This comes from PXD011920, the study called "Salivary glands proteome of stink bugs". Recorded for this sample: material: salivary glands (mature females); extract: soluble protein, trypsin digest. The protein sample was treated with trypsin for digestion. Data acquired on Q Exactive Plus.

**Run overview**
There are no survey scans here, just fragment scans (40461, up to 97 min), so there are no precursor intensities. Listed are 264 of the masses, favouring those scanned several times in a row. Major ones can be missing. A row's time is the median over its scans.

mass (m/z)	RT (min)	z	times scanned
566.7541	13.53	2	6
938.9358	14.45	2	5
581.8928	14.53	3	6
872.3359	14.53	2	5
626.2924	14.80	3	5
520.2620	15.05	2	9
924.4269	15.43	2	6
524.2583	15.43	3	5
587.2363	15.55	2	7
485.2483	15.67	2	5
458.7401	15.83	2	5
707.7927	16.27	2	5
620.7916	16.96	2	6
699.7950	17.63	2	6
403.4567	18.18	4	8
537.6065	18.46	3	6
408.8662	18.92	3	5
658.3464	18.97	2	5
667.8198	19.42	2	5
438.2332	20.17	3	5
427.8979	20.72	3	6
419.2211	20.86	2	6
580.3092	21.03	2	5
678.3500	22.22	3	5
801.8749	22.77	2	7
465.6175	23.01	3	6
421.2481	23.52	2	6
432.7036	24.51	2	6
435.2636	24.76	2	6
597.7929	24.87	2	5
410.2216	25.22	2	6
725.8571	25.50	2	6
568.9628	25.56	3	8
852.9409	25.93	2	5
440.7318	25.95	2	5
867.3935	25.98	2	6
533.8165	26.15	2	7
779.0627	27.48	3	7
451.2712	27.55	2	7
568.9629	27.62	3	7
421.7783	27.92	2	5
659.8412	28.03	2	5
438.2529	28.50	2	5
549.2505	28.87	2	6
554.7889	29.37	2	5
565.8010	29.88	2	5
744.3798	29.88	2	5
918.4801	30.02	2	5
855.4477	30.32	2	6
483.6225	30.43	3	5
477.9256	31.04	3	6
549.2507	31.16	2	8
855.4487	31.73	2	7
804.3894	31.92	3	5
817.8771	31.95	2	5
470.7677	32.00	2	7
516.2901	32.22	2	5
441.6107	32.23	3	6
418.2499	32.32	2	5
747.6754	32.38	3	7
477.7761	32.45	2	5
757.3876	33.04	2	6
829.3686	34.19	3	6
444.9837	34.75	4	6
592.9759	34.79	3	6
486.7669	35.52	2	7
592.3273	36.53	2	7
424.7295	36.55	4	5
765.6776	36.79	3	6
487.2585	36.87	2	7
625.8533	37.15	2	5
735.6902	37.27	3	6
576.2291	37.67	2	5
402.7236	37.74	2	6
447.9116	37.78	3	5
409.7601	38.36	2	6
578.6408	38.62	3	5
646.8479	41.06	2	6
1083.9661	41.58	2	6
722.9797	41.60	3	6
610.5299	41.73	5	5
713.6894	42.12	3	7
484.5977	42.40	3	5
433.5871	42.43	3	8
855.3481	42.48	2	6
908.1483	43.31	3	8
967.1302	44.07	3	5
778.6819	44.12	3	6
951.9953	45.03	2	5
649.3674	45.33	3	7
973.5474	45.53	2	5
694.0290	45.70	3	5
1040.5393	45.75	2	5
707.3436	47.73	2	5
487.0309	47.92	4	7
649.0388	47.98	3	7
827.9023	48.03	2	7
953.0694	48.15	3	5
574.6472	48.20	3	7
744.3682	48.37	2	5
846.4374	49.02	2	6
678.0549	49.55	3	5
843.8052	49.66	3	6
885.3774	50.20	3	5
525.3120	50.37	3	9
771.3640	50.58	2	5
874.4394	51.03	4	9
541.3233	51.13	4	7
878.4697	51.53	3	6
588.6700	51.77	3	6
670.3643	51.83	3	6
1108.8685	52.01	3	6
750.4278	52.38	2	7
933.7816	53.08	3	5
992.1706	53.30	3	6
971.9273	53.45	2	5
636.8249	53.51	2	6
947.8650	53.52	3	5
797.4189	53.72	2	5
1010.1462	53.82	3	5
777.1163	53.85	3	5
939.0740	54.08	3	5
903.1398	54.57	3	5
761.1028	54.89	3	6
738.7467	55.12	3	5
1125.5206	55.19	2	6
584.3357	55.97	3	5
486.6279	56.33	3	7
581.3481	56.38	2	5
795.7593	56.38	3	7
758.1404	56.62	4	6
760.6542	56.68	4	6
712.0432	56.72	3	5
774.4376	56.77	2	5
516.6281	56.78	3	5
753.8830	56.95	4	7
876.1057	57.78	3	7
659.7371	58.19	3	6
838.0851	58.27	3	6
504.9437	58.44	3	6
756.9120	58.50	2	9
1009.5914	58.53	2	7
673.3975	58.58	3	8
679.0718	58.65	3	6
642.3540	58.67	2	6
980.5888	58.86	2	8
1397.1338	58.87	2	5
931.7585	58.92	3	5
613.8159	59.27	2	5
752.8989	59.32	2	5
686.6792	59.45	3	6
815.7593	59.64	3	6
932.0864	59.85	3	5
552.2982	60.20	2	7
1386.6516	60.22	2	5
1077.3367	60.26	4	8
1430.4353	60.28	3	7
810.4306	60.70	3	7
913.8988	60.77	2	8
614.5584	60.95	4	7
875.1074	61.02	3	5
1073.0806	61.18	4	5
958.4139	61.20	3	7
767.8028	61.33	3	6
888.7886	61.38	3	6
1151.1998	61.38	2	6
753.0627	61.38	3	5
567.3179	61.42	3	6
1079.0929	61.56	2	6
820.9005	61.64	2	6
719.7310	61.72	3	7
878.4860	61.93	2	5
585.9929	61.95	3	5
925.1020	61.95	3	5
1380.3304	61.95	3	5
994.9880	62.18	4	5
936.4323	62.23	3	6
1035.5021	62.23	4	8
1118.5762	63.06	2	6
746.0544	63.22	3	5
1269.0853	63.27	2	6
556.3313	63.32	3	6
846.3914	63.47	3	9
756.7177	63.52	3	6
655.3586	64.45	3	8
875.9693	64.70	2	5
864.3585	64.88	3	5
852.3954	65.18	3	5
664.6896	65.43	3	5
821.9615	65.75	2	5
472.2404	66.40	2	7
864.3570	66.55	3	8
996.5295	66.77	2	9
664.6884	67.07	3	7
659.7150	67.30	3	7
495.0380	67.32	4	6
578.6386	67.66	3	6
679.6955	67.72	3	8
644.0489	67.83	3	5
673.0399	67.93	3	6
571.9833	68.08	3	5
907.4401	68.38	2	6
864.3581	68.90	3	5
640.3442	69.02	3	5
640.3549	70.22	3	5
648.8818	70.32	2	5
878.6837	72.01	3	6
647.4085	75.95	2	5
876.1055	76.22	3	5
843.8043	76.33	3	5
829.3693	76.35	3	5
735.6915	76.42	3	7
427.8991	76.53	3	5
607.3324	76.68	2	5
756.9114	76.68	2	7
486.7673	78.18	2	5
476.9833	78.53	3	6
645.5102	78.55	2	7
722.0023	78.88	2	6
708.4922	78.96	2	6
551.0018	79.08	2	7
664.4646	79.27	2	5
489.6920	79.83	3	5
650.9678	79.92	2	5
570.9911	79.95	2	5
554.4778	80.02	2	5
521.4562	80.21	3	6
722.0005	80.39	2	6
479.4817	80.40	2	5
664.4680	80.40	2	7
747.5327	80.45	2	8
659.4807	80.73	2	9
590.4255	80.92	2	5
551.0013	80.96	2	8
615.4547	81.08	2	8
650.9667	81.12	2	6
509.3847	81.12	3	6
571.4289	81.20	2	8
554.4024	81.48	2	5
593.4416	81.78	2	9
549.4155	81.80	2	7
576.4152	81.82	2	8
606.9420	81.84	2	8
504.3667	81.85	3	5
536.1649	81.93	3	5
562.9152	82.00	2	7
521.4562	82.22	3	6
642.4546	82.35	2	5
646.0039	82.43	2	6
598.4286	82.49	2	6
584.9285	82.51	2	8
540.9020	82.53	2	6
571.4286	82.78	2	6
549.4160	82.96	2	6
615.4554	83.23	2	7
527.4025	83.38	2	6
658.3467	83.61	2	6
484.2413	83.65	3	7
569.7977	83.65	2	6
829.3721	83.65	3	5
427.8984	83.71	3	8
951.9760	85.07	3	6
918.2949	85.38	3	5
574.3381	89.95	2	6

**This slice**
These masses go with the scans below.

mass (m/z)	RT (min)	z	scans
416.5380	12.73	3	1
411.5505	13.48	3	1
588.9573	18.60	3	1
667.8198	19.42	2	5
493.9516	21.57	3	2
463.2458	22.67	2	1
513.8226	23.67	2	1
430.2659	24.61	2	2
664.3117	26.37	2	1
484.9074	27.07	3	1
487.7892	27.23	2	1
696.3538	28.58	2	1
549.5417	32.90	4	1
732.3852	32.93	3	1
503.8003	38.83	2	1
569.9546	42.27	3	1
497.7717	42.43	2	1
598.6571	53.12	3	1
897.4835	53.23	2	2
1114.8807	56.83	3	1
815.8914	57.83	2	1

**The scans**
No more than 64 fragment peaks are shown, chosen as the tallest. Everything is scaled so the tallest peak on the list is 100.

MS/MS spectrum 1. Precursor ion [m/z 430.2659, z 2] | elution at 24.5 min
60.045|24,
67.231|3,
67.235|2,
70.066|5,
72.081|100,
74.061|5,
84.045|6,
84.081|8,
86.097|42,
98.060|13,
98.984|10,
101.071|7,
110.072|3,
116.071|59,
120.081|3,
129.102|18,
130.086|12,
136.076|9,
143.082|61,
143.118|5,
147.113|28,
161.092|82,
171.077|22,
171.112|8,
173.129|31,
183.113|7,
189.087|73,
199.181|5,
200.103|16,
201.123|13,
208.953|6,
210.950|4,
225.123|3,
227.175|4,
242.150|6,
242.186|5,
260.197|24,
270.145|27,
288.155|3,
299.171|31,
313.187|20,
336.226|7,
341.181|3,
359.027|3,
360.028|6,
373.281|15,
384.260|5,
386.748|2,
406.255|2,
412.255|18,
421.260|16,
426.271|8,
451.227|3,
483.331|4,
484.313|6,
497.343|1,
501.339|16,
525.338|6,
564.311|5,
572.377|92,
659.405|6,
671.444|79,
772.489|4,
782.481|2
Interpretation: STVAQILK, high, 99%
Marked peaks: 60.045 a1 | 72.081 imm(V) | 74.061 imm(T) | 84.045 imm(Q-NH3) | 84.081 imm(K-NH3) | 86.097 imm(L/I) | 101.071 imm(Q) | 129.102 y1-H2O | 130.086 y1-NH3 | 143.118 VA-CO internal | 147.113 y1 | 161.092 a2 | 171.077 b2-H2O | 171.112 VA internal | 173.129 TV-CO internal | 183.113 TV-H2O internal | 189.087 b2 | 199.181 IL-CO internal | 200.103 AQ internal | 201.123 TV internal | 227.175 IL internal | 242.150 QI internal | 242.186 y2-H2O | 260.197 y2 | 270.145 b3-H2O | 288.155 b3 | 299.171 VAQ internal | 313.187 AQI internal | 336.226 y6++ | 341.181 b4-H2O | 373.281 y3 | 386.748 y7++ | 412.255 VAQI internal | 421.260 p-H2O++ | 426.271 AQIL internal | 483.331 y4-H2O | 484.313 y4-NH3 | 501.339 y4 | 572.377 y5 | 671.444 y6 | 772.489 y7

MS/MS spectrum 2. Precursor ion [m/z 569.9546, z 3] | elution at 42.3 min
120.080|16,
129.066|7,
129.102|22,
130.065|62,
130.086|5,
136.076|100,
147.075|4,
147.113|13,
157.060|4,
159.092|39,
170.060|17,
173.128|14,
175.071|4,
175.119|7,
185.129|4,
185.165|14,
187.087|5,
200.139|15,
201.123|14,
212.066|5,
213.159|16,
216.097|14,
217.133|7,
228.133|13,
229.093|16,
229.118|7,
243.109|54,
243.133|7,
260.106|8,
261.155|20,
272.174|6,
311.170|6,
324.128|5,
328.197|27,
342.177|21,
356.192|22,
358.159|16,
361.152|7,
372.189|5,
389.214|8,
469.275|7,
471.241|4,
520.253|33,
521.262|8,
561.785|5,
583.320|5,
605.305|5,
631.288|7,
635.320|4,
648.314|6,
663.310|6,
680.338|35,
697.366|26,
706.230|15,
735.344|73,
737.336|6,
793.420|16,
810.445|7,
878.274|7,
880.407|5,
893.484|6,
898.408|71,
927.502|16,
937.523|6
Interpretation: AGNIINNLYSQMQNK, high, 99%
Marked peaks: 129.066 b2 | 129.102 y1-H2O | 130.086 y1-NH3 | 136.076 imm(Y) | 147.113 y1 | 200.139 NI-CO internal | 216.097 SQ internal | 228.133 NI internal | 229.093 NN internal | 243.109 b3 | 260.106 QM internal | 261.155 y2 | 328.197 a4 | 342.177 INN internal | 356.192 b4 | 372.189 y3-NH3 | 389.214 y3 | 469.275 b5 | 520.253 y4 | 583.320 b6 | 631.288 y5-NH3 | 648.314 y5 | 680.338 b7-NH3 | 697.366 b7 | 735.344 y6 | 793.420 b8-NH3 | 810.445 b8 | 898.408 y7

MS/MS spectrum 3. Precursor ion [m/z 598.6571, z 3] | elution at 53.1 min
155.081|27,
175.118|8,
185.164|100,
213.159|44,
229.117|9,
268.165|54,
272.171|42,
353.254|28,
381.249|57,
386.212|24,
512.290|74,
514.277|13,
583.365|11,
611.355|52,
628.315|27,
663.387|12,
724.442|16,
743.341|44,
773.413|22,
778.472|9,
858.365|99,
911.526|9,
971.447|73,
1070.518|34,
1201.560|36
Interpretation: VIPGLLMVLDDNQNPR, high, 99%
Marked peaks: 155.081 PG internal | 175.118 y1 | 185.164 a2 | 213.159 b2 | 229.117 LD internal | 268.165 IPG internal | 272.171 y2 | 381.249 IPGL internal | 386.212 y3 | 512.290 PGLLM internal | 514.277 y4 | 611.355 PGLLMV internal | 628.315 y5 | 724.442 b7 | 743.341 y6 | 858.365 y7 | 971.447 y8 | 1070.518 y9 | 1201.560 y10

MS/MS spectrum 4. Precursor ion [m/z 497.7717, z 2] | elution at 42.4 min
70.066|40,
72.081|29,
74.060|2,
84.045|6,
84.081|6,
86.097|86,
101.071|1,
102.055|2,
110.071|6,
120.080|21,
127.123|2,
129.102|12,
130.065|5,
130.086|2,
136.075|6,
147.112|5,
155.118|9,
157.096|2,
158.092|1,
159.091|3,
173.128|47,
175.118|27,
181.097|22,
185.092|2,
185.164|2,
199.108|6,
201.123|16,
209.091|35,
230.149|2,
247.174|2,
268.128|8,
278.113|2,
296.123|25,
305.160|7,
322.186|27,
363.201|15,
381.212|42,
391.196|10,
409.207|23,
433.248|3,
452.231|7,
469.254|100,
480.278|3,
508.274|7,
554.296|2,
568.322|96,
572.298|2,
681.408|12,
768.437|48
Interpretation: EPSLVFFR, high, 99%
Marked peaks: 70.066 imm(P) | 72.081 imm(V) | 84.045 imm(E-H2O) | 86.097 imm(L/I) | 102.055 a1 | 120.080 imm(F) | 157.096 PS-CO internal | 158.092 y1-NH3 | 173.128 SL-CO internal | 175.118 y1 | 185.092 PS internal | 199.108 a2 | 201.123 SL internal | 209.091 b2-H2O | 296.123 b3-H2O | 305.160 y2-NH3 | 322.186 y2 | 409.207 b4-H2O | 433.248 y7++ | 452.231 y3-NH3 | 469.254 y3 | 508.274 b5-H2O | 568.322 y4 | 681.408 y5 | 768.437 y6

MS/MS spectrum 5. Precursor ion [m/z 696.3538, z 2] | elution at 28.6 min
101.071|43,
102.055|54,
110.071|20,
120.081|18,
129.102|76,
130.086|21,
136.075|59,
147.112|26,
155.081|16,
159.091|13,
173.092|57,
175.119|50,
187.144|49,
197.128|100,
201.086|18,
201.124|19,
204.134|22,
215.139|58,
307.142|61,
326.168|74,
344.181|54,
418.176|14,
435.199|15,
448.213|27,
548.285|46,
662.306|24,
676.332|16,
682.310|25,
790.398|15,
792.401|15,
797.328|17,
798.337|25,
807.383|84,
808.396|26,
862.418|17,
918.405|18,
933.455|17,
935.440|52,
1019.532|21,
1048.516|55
Interpretation: LTELQMQIQC(+57.02)K, high, 99%
Marked peaks: 101.071 imm(Q) | 102.055 imm(E) | 129.102 y1-H2O | 130.086 y1-NH3 | 147.112 y1 | 187.144 a2 | 197.128 b2-H2O | 215.139 b2 | 307.142 y2 | 326.168 b3-H2O | 344.181 b3 | 418.176 y3-NH3 | 435.199 y3 | 548.285 y4 | 807.383 y6 | 935.440 y7 | 1048.516 y8

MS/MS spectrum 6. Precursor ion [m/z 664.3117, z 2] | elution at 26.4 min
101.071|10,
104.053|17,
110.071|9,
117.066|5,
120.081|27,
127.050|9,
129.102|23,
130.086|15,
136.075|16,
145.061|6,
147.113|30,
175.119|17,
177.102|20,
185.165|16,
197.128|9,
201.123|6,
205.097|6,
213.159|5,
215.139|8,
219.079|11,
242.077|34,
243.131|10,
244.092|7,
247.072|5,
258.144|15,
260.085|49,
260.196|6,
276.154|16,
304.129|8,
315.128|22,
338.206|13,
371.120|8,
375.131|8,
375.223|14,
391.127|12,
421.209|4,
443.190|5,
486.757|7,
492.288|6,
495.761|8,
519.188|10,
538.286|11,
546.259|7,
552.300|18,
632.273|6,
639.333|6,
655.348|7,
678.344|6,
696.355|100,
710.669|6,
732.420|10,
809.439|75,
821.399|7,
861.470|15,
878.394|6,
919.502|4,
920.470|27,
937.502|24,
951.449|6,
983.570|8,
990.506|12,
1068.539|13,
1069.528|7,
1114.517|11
Interpretation: GSDMQIGTYVEK, high, 99%
Marked peaks: 101.071 imm(Q) | 104.053 imm(M) | 117.066 a2 | 127.050 b2-H2O | 129.102 y1-H2O | 130.086 y1-NH3 | 136.075 imm(Y) | 145.061 b2 | 147.113 y1 | 219.079 DM-CO internal | 242.077 b3-H2O | 247.072 DM internal | 258.144 y2-H2O | 260.085 b3 | 276.154 y2 | 375.131 DMQ internal | 375.223 y3 | 391.127 b4 | 421.209 GTYV internal | 519.188 b5 | 538.286 y4 | 632.273 b6 | 639.333 y5 | 678.344 y6-H2O | 696.355 y6 | 809.439 y7 | 920.470 y8-NH3 | 937.502 y8 | 1068.539 y9

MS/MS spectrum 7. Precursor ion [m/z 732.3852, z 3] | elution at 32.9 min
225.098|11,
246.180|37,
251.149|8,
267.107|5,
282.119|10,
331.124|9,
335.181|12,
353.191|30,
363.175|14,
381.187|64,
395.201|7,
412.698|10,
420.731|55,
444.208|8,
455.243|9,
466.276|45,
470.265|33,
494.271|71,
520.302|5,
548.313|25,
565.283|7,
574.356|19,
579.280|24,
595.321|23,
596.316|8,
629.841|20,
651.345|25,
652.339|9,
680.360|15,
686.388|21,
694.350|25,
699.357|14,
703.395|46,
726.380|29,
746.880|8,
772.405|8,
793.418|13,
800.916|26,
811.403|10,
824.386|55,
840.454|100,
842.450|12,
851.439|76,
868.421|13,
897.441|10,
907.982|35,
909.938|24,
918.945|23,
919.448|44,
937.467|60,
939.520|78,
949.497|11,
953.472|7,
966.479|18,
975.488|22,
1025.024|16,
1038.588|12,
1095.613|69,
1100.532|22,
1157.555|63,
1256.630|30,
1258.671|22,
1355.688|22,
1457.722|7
Interpretation: VGSHITGGDLYGVVHENTLVK, high, 99%
Marked peaks: 225.098 SH internal | 246.180 y2 | 251.149 HI internal | 267.107 HE internal | 282.119 GSH internal | 331.124 TGGD internal | 353.191 a4 | 363.175 b4-H2O | 381.187 b4 | 395.201 GSHI internal | 412.698 b9++ | 420.731 y7++ | 466.276 a5 | 470.265 y8++ | 494.271 b5 | 548.313 y10++ | 574.356 y5 | 579.280 b12++ | 595.321 b6 | 629.841 y11++ | 651.345 y18+++ | 652.339 b7 | 686.388 y12++ | 699.357 y20+++ | 703.395 y6 | 726.380 p-H2O+++ | 746.880 b15++ | 772.405 y14++ | 800.916 y15++ | 811.403 b16++ | 824.386 b9 | 840.454 y7 | 851.439 y16++ | 868.421 b17++ | 907.982 y17++ | 909.938 b18-H2O++ | 918.945 b18++ | 919.448 b18++ isotope | 937.467 b10 | 939.520 y8 | 966.479 b19-H2O++ | 975.488 b19++ | 1025.024 b20++ | 1038.588 y9 | 1095.613 y10 | 1100.532 b11 | 1157.555 b12 | 1256.630 b13 | 1258.671 y11 | 1355.688 b14

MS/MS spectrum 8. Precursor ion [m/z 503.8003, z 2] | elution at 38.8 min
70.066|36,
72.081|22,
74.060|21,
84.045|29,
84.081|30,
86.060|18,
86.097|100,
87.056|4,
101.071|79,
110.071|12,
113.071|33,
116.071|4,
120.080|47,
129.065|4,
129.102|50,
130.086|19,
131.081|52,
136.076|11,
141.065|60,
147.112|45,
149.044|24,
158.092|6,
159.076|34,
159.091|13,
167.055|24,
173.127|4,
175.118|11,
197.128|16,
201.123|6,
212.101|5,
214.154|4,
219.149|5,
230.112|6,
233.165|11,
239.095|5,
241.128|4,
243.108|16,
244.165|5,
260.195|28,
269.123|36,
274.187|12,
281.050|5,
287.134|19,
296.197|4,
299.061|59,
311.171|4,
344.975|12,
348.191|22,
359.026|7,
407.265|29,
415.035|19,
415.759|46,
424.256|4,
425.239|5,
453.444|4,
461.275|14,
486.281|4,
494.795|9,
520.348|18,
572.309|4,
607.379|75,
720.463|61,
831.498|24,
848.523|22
Interpretation: GTQISLFLK, high, 99%
Marked peaks: 74.060 imm(T) | 84.045 imm(Q-NH3) | 84.081 imm(K-NH3) | 86.097 imm(L/I) | 101.071 imm(Q) | 120.080 imm(F) | 129.102 y1-H2O | 130.086 y1-NH3 | 131.081 a2 | 141.065 b2-H2O | 147.112 y1 | 159.076 b2 | 173.127 IS-CO internal | 201.123 IS internal | 212.101 TQ-H2O internal | 230.112 TQ internal | 260.195 y2 | 269.123 b3-H2O | 287.134 b3 | 348.191 SLF internal | 407.265 y3 | 415.759 y7-H2O++ | 461.275 ISLF internal | 494.795 p-H2O++ | 520.348 y4 | 607.379 y5 | 720.463 y6 | 831.498 y7-NH3 | 848.523 y7

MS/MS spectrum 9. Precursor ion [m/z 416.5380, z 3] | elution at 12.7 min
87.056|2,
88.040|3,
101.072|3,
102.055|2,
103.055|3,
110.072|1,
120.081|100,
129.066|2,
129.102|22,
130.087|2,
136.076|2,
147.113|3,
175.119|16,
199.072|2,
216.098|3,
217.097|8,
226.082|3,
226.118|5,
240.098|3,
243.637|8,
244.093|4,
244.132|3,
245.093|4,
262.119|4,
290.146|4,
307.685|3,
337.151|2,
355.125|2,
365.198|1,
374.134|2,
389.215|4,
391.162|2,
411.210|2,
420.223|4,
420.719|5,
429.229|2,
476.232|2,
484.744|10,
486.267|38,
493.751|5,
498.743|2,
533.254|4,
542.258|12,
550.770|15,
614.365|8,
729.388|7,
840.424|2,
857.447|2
Interpretation: FNEQDKPVDR, high, 99%
Marked peaks: 87.056 imm(N) | 88.040 imm(D) | 101.072 imm(Q) | 102.055 imm(E) | 120.081 imm(F) | 175.119 y1 | 216.098 NE-CO internal | 226.082 NE-H2O internal | 243.637 y4++ | 244.093 NE internal | 244.132 DK internal | 245.093 b2-NH3 | 262.119 b2 | 290.146 y2 | 307.685 y5++ | 365.198 y6++ | 374.134 b3-NH3 | 389.215 y3 | 391.162 b3 | 420.223 y7-H2O++ | 420.719 y7-NH3++ | 429.229 y7++ | 484.744 y8-H2O++ | 486.267 y4 | 493.751 y8++ | 542.258 y9-NH3++ | 550.770 y9++ | 614.365 y5 | 729.388 y6 | 840.424 y7-NH3 | 857.447 y7

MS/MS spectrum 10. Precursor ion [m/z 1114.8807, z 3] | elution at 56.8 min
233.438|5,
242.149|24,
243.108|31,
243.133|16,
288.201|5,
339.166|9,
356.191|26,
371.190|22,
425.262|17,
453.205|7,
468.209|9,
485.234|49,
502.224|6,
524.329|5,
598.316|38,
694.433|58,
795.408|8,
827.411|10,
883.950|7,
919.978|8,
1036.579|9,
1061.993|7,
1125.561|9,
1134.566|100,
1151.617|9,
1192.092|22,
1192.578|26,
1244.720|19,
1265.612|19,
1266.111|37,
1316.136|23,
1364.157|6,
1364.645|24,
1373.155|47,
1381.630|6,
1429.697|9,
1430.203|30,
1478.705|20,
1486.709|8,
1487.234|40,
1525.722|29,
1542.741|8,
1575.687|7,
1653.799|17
Interpretation: (+42.01)-SIQNLNTFDPFADAIKGSDDDVQDGLVHIR, high, 99%
Marked peaks: 242.149 IQ internal | 243.108 QN internal | 243.133 b2 | 288.201 y2 | 356.191 IQN internal | 371.190 b3 | 425.262 y3 | 468.209 b4-NH3 | 485.234 b4 | 502.224 PFADA internal | 524.329 y4 | 598.316 b5 | 694.433 y6 | 795.408 b7-H2O | 827.411 y15++ | 883.950 y16++ | 1036.579 y9 | 1125.561 y21-H2O++ | 1134.566 y21++ | 1151.617 y10 | 1192.092 y22++ | 1265.612 y23++ | 1266.111 y23++ isotope | 1316.136 y24++ | 1364.157 y25-H2O++ | 1364.645 y12-NH3 | 1373.155 y25++ | 1429.697 y26++ | 1430.203 y26++ isotope | 1486.709 y27++ | 1525.722 y14 | 1653.799 y15

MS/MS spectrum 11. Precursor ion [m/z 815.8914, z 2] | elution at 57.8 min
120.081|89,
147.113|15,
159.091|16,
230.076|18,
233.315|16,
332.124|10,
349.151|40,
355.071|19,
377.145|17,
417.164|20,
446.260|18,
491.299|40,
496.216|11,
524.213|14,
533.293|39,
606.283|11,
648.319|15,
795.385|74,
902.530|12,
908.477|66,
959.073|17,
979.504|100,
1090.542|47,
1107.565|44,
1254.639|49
Interpretation: GGDFFQAIFDSGLEK, high, 99%
Marked peaks: 120.081 imm(F) | 147.113 y1 | 230.076 b3 | 349.151 a4 | 377.145 b4 | 446.260 y4 | 496.216 a5 | 524.213 b5 | 533.293 y5 | 648.319 y6 | 795.385 y7 | 908.477 y8 | 979.504 y9 | 1090.542 y10-NH3 | 1107.565 y10 | 1254.639 y11

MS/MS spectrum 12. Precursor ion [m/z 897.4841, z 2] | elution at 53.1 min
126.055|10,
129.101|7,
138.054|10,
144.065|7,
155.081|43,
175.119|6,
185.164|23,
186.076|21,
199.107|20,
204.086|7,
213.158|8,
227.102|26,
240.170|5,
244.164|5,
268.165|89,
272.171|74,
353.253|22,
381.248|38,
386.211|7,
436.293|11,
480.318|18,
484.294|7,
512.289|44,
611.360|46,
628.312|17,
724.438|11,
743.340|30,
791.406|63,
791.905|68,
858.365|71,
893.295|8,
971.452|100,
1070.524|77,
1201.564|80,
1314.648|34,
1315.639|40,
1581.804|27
Same neutral mass as scan 3, at another charge and at about the same time. Recurring here: that scan's y2, y3, y5, y6, y7, y8, y9 and y10.
Interpretation: VIPGLLMVLDDNQNPR, high, 99%
Marked peaks: 155.081 PG internal | 175.119 y1 | 185.164 a2 | 213.158 b2 | 268.165 IPG internal | 272.171 y2 | 381.248 IPGL internal | 386.211 y3 | 480.318 b5 | 512.289 PGLLM internal | 611.360 PGLLMV internal | 628.312 y5 | 724.438 b7 | 743.340 y6 | 791.406 y14++ | 791.905 y14++ isotope | 858.365 y7 | 971.452 y8 | 1070.524 y9 | 1201.564 y10 | 1314.648 y11 | 1581.804 y14

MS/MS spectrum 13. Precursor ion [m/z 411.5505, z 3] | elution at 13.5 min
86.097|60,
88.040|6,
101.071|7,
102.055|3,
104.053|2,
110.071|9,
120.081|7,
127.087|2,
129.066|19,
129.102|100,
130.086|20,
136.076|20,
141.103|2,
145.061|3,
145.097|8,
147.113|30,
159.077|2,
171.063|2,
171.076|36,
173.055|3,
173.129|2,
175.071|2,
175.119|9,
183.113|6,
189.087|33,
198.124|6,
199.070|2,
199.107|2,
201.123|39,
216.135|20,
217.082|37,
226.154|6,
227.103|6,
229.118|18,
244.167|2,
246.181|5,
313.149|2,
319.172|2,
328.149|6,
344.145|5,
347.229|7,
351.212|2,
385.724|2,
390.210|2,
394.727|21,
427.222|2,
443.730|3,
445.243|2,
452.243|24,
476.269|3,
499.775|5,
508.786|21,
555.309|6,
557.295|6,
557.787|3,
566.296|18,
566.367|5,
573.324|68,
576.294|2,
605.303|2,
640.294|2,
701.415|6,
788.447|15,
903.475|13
Interpretation: TDLDSKPETVK, high, 99%
Marked peaks: 86.097 imm(L/I) | 88.040 imm(D) | 102.055 imm(E) | 129.102 y1-H2O | 130.086 y1-NH3 | 147.113 y1 | 173.129 TV-CO internal | 183.113 TV-H2O internal | 189.087 a2 | 198.124 SK-H2O internal | 199.070 b2-H2O | 199.107 PE-CO internal | 201.123 TV internal | 216.135 SK internal | 217.082 b2 | 226.154 KP internal | 227.103 PE internal | 229.118 DL internal | 246.181 y2 | 328.149 PET internal | 344.145 DLD internal | 347.229 y3 | 351.212 y6++ | 385.724 y7-H2O++ | 394.727 y7++ | 443.730 y8-NH3++ | 452.243 y8++ | 476.269 y4 | 499.775 y9-H2O++ | 508.786 y9++ | 555.309 y5-H2O | 557.295 y10-H2O++ | 557.787 y10-NH3++ | 566.296 y10++ | 573.324 y5 | 701.415 y6 | 788.447 y7 | 903.475 y8

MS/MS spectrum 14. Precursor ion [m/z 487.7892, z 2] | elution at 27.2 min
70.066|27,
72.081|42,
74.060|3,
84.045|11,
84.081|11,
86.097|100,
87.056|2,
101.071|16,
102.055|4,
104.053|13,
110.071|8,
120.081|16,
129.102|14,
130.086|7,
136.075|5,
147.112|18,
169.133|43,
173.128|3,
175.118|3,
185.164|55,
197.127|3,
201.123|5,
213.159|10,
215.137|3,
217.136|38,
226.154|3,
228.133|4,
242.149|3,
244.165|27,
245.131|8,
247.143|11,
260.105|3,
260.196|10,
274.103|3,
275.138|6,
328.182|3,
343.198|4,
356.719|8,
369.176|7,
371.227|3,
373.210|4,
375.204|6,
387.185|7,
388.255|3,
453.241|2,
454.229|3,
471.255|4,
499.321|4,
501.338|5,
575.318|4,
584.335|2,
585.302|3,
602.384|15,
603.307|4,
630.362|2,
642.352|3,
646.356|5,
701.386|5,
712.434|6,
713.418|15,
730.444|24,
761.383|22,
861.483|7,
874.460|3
Interpretation: LMQTLQIK, high, 99%
Marked peaks: 74.060 imm(T) | 84.045 imm(Q-NH3) | 84.081 imm(K-NH3) | 86.097 imm(L/I) | 101.071 imm(Q) | 104.053 imm(M) | 129.102 y1-H2O | 130.086 y1-NH3 | 147.112 y1 | 217.136 a2 | 245.131 b2 | 260.196 y2 | 343.198 QTL internal | 356.719 y6-H2O++ | 371.227 y3-NH3 | 388.255 y3 | 471.255 QTLQ internal | 501.338 y4 | 602.384 y5 | 712.434 y6-H2O | 713.418 y6-NH3 | 730.444 y6 | 861.483 y7

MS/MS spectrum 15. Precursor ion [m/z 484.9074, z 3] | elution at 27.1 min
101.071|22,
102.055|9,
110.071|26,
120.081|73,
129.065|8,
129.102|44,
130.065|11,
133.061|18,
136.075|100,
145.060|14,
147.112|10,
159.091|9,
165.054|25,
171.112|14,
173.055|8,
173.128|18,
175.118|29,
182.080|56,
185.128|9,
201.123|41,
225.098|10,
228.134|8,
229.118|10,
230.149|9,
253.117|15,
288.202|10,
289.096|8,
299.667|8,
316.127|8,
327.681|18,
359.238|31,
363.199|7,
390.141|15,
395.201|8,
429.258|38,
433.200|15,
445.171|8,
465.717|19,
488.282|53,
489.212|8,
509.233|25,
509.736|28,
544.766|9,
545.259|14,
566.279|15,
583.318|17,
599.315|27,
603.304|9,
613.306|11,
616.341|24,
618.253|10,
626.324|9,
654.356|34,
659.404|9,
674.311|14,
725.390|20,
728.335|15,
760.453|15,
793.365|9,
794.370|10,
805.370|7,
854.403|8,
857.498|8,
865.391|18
Interpretation: TKWEEYQEALR, high, 99%
Marked peaks: 101.071 imm(Q) | 102.055 imm(E) | 136.075 imm(Y) | 159.091 imm(W) | 175.118 y1 | 230.149 b2 | 288.202 y2 | 299.667 y5-H2O++ | 359.238 y3 | 445.171 WEE internal | 488.282 y4 | 599.315 y5-NH3 | 616.341 y5 | 674.311 b5

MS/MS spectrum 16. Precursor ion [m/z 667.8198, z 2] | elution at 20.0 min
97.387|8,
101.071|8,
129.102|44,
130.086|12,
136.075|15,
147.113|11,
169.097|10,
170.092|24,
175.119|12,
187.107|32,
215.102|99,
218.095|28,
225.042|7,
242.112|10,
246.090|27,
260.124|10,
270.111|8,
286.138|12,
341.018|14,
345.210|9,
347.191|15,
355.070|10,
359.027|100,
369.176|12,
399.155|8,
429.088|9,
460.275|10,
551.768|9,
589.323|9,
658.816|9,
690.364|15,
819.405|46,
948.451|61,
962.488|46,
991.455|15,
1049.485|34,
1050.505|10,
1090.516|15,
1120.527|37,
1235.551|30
Interpretation: VDATEETELAEK, high, 99%
Marked peaks: 129.102 y1-H2O | 130.086 y1-NH3 | 147.113 y1 | 187.107 a2 | 215.102 b2 | 286.138 b3 | 347.191 y3 | 369.176 b4-H2O | 460.275 y4 | 551.768 y10-H2O++ | 589.323 y5 | 658.816 p-H2O++ | 690.364 y6 | 819.405 y7 | 948.451 y8 | 1049.485 y9 | 1120.527 y10 | 1235.551 y11

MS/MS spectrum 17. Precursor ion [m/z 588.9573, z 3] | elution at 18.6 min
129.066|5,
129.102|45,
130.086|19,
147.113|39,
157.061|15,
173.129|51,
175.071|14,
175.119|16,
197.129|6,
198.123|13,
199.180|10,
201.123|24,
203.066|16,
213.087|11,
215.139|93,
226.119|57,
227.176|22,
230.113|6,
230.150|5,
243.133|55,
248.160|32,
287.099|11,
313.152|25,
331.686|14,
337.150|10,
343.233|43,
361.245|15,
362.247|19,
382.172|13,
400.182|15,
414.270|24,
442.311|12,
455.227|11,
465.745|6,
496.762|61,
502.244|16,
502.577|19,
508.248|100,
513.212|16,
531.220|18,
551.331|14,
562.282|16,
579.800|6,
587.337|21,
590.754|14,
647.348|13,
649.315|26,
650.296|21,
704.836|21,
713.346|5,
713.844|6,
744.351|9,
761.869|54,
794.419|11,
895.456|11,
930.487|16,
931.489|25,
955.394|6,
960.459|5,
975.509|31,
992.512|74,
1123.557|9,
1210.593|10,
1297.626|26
Interpretation: not identified

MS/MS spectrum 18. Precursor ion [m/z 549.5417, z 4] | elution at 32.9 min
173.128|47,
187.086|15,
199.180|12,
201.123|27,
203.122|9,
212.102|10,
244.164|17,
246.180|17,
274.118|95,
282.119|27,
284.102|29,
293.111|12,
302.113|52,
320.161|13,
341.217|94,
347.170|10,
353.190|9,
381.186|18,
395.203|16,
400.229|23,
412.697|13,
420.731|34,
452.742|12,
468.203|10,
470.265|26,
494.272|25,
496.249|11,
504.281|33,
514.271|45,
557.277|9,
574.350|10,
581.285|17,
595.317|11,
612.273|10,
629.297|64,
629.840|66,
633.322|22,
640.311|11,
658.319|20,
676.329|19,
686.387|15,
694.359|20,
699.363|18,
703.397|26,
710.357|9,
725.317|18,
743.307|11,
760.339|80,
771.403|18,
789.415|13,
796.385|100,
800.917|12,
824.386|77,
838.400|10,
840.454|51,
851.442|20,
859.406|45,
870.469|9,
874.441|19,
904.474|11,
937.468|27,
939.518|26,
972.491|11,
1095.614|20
Same neutral mass as scan 7, at another charge and at about the same time. Shared peaks include scan 7's y8, y8++, y10, y11++, y12++, y15++, y16++ and y20+++.
Interpretation: VGSHITGGDLYGVVHENTLVK, high, 99%
Marked peaks: 246.180 y2 | 282.119 GSH internal | 320.161 YGV internal | 353.190 a4 | 381.186 b4 | 395.203 GSHI internal | 412.697 b9++ | 420.731 y7++ | 470.265 y8++ | 494.272 b5 | 574.350 y5 | 595.317 b6 | 629.840 y11++ | 686.387 y12++ | 699.363 y20+++ | 703.397 y6 | 800.917 y15++ | 824.386 b9 | 840.454 y7 | 851.442 y16++ | 937.468 b10 | 939.518 y8 | 1095.614 y10
Apparently also in the isolation window: DWYEYPPK, charge 2, m/z 549.25; its peaks: 244.164 y2 | 302.113 b2 | 341.217 y3 | 504.281 y4 | 633.322 y5 | 796.385 y6

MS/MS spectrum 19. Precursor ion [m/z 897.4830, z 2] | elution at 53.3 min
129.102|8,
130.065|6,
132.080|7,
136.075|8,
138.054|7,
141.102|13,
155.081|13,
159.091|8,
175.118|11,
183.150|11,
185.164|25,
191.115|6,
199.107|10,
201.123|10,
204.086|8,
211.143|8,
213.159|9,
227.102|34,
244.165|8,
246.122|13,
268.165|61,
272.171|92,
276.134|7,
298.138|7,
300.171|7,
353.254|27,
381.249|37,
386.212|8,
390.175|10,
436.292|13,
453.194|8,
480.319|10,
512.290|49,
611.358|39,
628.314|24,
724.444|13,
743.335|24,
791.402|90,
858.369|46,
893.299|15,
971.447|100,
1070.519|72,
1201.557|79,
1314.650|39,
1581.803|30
The same neutral mass as scan 3, in a different charge state and at about the same time. The peaks in common include scan 3's y2, y3, y5, y6, y7, y8, y9 and y10.
Interpretation: VIPGLLMVLDDNQNPR, high, 99%
Marked peaks: 155.081 PG internal | 175.118 y1 | 183.150 IP-CO internal | 185.164 a2 | 211.143 IP internal | 213.159 b2 | 268.165 IPG internal | 272.171 y2 | 381.249 IPGL internal | 386.212 y3 | 480.319 b5 | 512.290 PGLLM internal | 611.358 PGLLMV internal | 628.314 y5 | 724.444 b7 | 743.335 y6 | 791.402 y14++ | 858.369 y7 | 971.447 y8 | 1070.519 y9 | 1201.557 y10 | 1314.650 y11 | 1581.803 y14

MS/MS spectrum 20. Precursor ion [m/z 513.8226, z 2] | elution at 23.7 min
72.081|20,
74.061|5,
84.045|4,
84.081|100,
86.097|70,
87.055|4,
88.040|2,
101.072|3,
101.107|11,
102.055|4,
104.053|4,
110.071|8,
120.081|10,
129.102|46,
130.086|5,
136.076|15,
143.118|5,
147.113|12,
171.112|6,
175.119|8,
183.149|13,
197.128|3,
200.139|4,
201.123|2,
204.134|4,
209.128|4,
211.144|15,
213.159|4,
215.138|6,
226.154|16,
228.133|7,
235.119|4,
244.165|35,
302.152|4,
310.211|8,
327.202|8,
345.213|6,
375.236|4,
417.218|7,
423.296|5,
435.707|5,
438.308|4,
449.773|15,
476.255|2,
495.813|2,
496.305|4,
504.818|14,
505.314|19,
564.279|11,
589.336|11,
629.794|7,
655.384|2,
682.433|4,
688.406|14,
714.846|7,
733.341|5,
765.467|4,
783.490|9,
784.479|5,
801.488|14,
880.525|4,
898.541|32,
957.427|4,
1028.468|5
Interpretation: KPLVLMTPK, high, 99%
Marked peaks: 72.081 imm(V) | 74.061 imm(T) | 84.081 imm(K-NH3) | 86.097 imm(L/I) | 101.107 a1 | 104.053 imm(M) | 129.102 y1-H2O | 130.086 y1-NH3 | 147.113 y1 | 209.128 b2-NH3 | 211.144 b4-NH3++ | 213.159 LV internal | 226.154 b2 | 244.165 y2 | 310.211 PLV internal | 327.202 y3-H2O | 345.213 y3 | 423.296 PLVL internal | 438.308 b4 | 449.773 y8++ | 476.255 y4 | 504.818 p-H2O++ | 505.314 p-NH3++ | 589.336 y5 | 655.384 PLVLMT internal | 682.433 b6 | 688.406 y6 | 765.467 b7-H2O | 783.490 b7 | 801.488 y7 | 880.525 b8 | 898.541 y8

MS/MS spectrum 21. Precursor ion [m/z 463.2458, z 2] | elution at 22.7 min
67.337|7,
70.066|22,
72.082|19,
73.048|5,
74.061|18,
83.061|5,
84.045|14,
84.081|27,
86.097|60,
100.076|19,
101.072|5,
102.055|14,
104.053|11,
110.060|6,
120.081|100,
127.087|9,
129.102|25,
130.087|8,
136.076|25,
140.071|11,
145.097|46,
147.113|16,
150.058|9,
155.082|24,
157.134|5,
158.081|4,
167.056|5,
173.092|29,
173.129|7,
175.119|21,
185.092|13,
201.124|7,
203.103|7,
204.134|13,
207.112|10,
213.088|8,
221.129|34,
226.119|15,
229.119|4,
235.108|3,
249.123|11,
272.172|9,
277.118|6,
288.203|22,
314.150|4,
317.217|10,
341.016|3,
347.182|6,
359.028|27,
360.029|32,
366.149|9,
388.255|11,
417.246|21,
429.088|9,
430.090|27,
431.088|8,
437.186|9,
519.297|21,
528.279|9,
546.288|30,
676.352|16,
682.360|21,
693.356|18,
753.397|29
Interpretation: ATAYMALGK, high, 99%
Marked peaks: 74.061 imm(T) | 84.081 imm(K-NH3) | 86.097 imm(L/I) | 104.053 imm(M) | 129.102 y1-H2O | 130.087 y1-NH3 | 136.076 imm(Y) | 145.097 a2 | 147.113 y1 | 155.082 b2-H2O | 173.092 b2 | 204.134 y2 | 226.119 b3-H2O | 317.217 y3 | 366.149 AYM internal | 388.255 y4 | 437.186 AYMA internal | 519.297 y5 | 682.360 y6 | 753.397 y7

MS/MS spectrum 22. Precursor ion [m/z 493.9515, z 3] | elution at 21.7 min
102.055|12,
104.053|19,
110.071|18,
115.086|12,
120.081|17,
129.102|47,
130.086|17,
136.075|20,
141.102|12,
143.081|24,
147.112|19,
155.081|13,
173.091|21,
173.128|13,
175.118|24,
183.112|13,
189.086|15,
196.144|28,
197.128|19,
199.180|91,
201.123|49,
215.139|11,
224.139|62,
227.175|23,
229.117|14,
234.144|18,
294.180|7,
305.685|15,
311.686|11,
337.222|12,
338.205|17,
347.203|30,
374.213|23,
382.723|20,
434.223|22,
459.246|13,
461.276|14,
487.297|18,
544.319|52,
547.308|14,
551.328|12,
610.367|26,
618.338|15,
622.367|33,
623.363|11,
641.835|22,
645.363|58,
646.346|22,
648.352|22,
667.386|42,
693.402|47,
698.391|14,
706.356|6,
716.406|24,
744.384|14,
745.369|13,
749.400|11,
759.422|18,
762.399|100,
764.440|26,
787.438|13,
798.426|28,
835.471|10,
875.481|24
Interpretation: TRPPVAAAATGLAQR, high, 99%
Marked peaks: 175.118 y1 | 294.180 PPV internal | 311.686 b6++ | 347.203 b7++ | 374.213 y3 | 382.723 b8++ | 487.297 y4 | 544.319 y5 | 551.328 b5 | 622.367 b6 | 645.363 y6 | 693.402 b7 | 698.391 y7-H2O | 716.406 y7 | 764.440 b8 | 787.438 y8 | 835.471 b9

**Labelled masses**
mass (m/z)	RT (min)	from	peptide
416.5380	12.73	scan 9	FNEQDKPVDR
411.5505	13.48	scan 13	TDLDSKPETVK
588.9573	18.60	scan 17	not assigned
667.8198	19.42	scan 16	VDATEETELAEK
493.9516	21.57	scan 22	TRPPVAAAATGLAQR
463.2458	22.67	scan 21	ATAYMALGK
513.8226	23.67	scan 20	KPLVLMTPK
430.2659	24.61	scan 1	STVAQILK
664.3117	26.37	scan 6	GSDMQIGTYVEK
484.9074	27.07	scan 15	TKWEEYQEALR
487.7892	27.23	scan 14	LMQTLQIK
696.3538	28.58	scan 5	LTELQMQIQC(+57.02)K
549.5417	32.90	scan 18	VGSHITGGDLYGVVHENTLVK
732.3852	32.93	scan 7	VGSHITGGDLYGVVHENTLVK
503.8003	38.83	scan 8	GTQISLFLK
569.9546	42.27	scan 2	AGNIINNLYSQMQNK
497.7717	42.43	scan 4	EPSLVFFR
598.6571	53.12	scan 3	VIPGLLMVLDDNQNPR
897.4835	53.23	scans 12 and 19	VIPGLLMVLDDNQNPR
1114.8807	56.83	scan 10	(+42.01)-SIQNLNTFDPFADAIKGSDDDVQDGLVHIR
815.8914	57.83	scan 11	GGDFFQAIFDSGLEK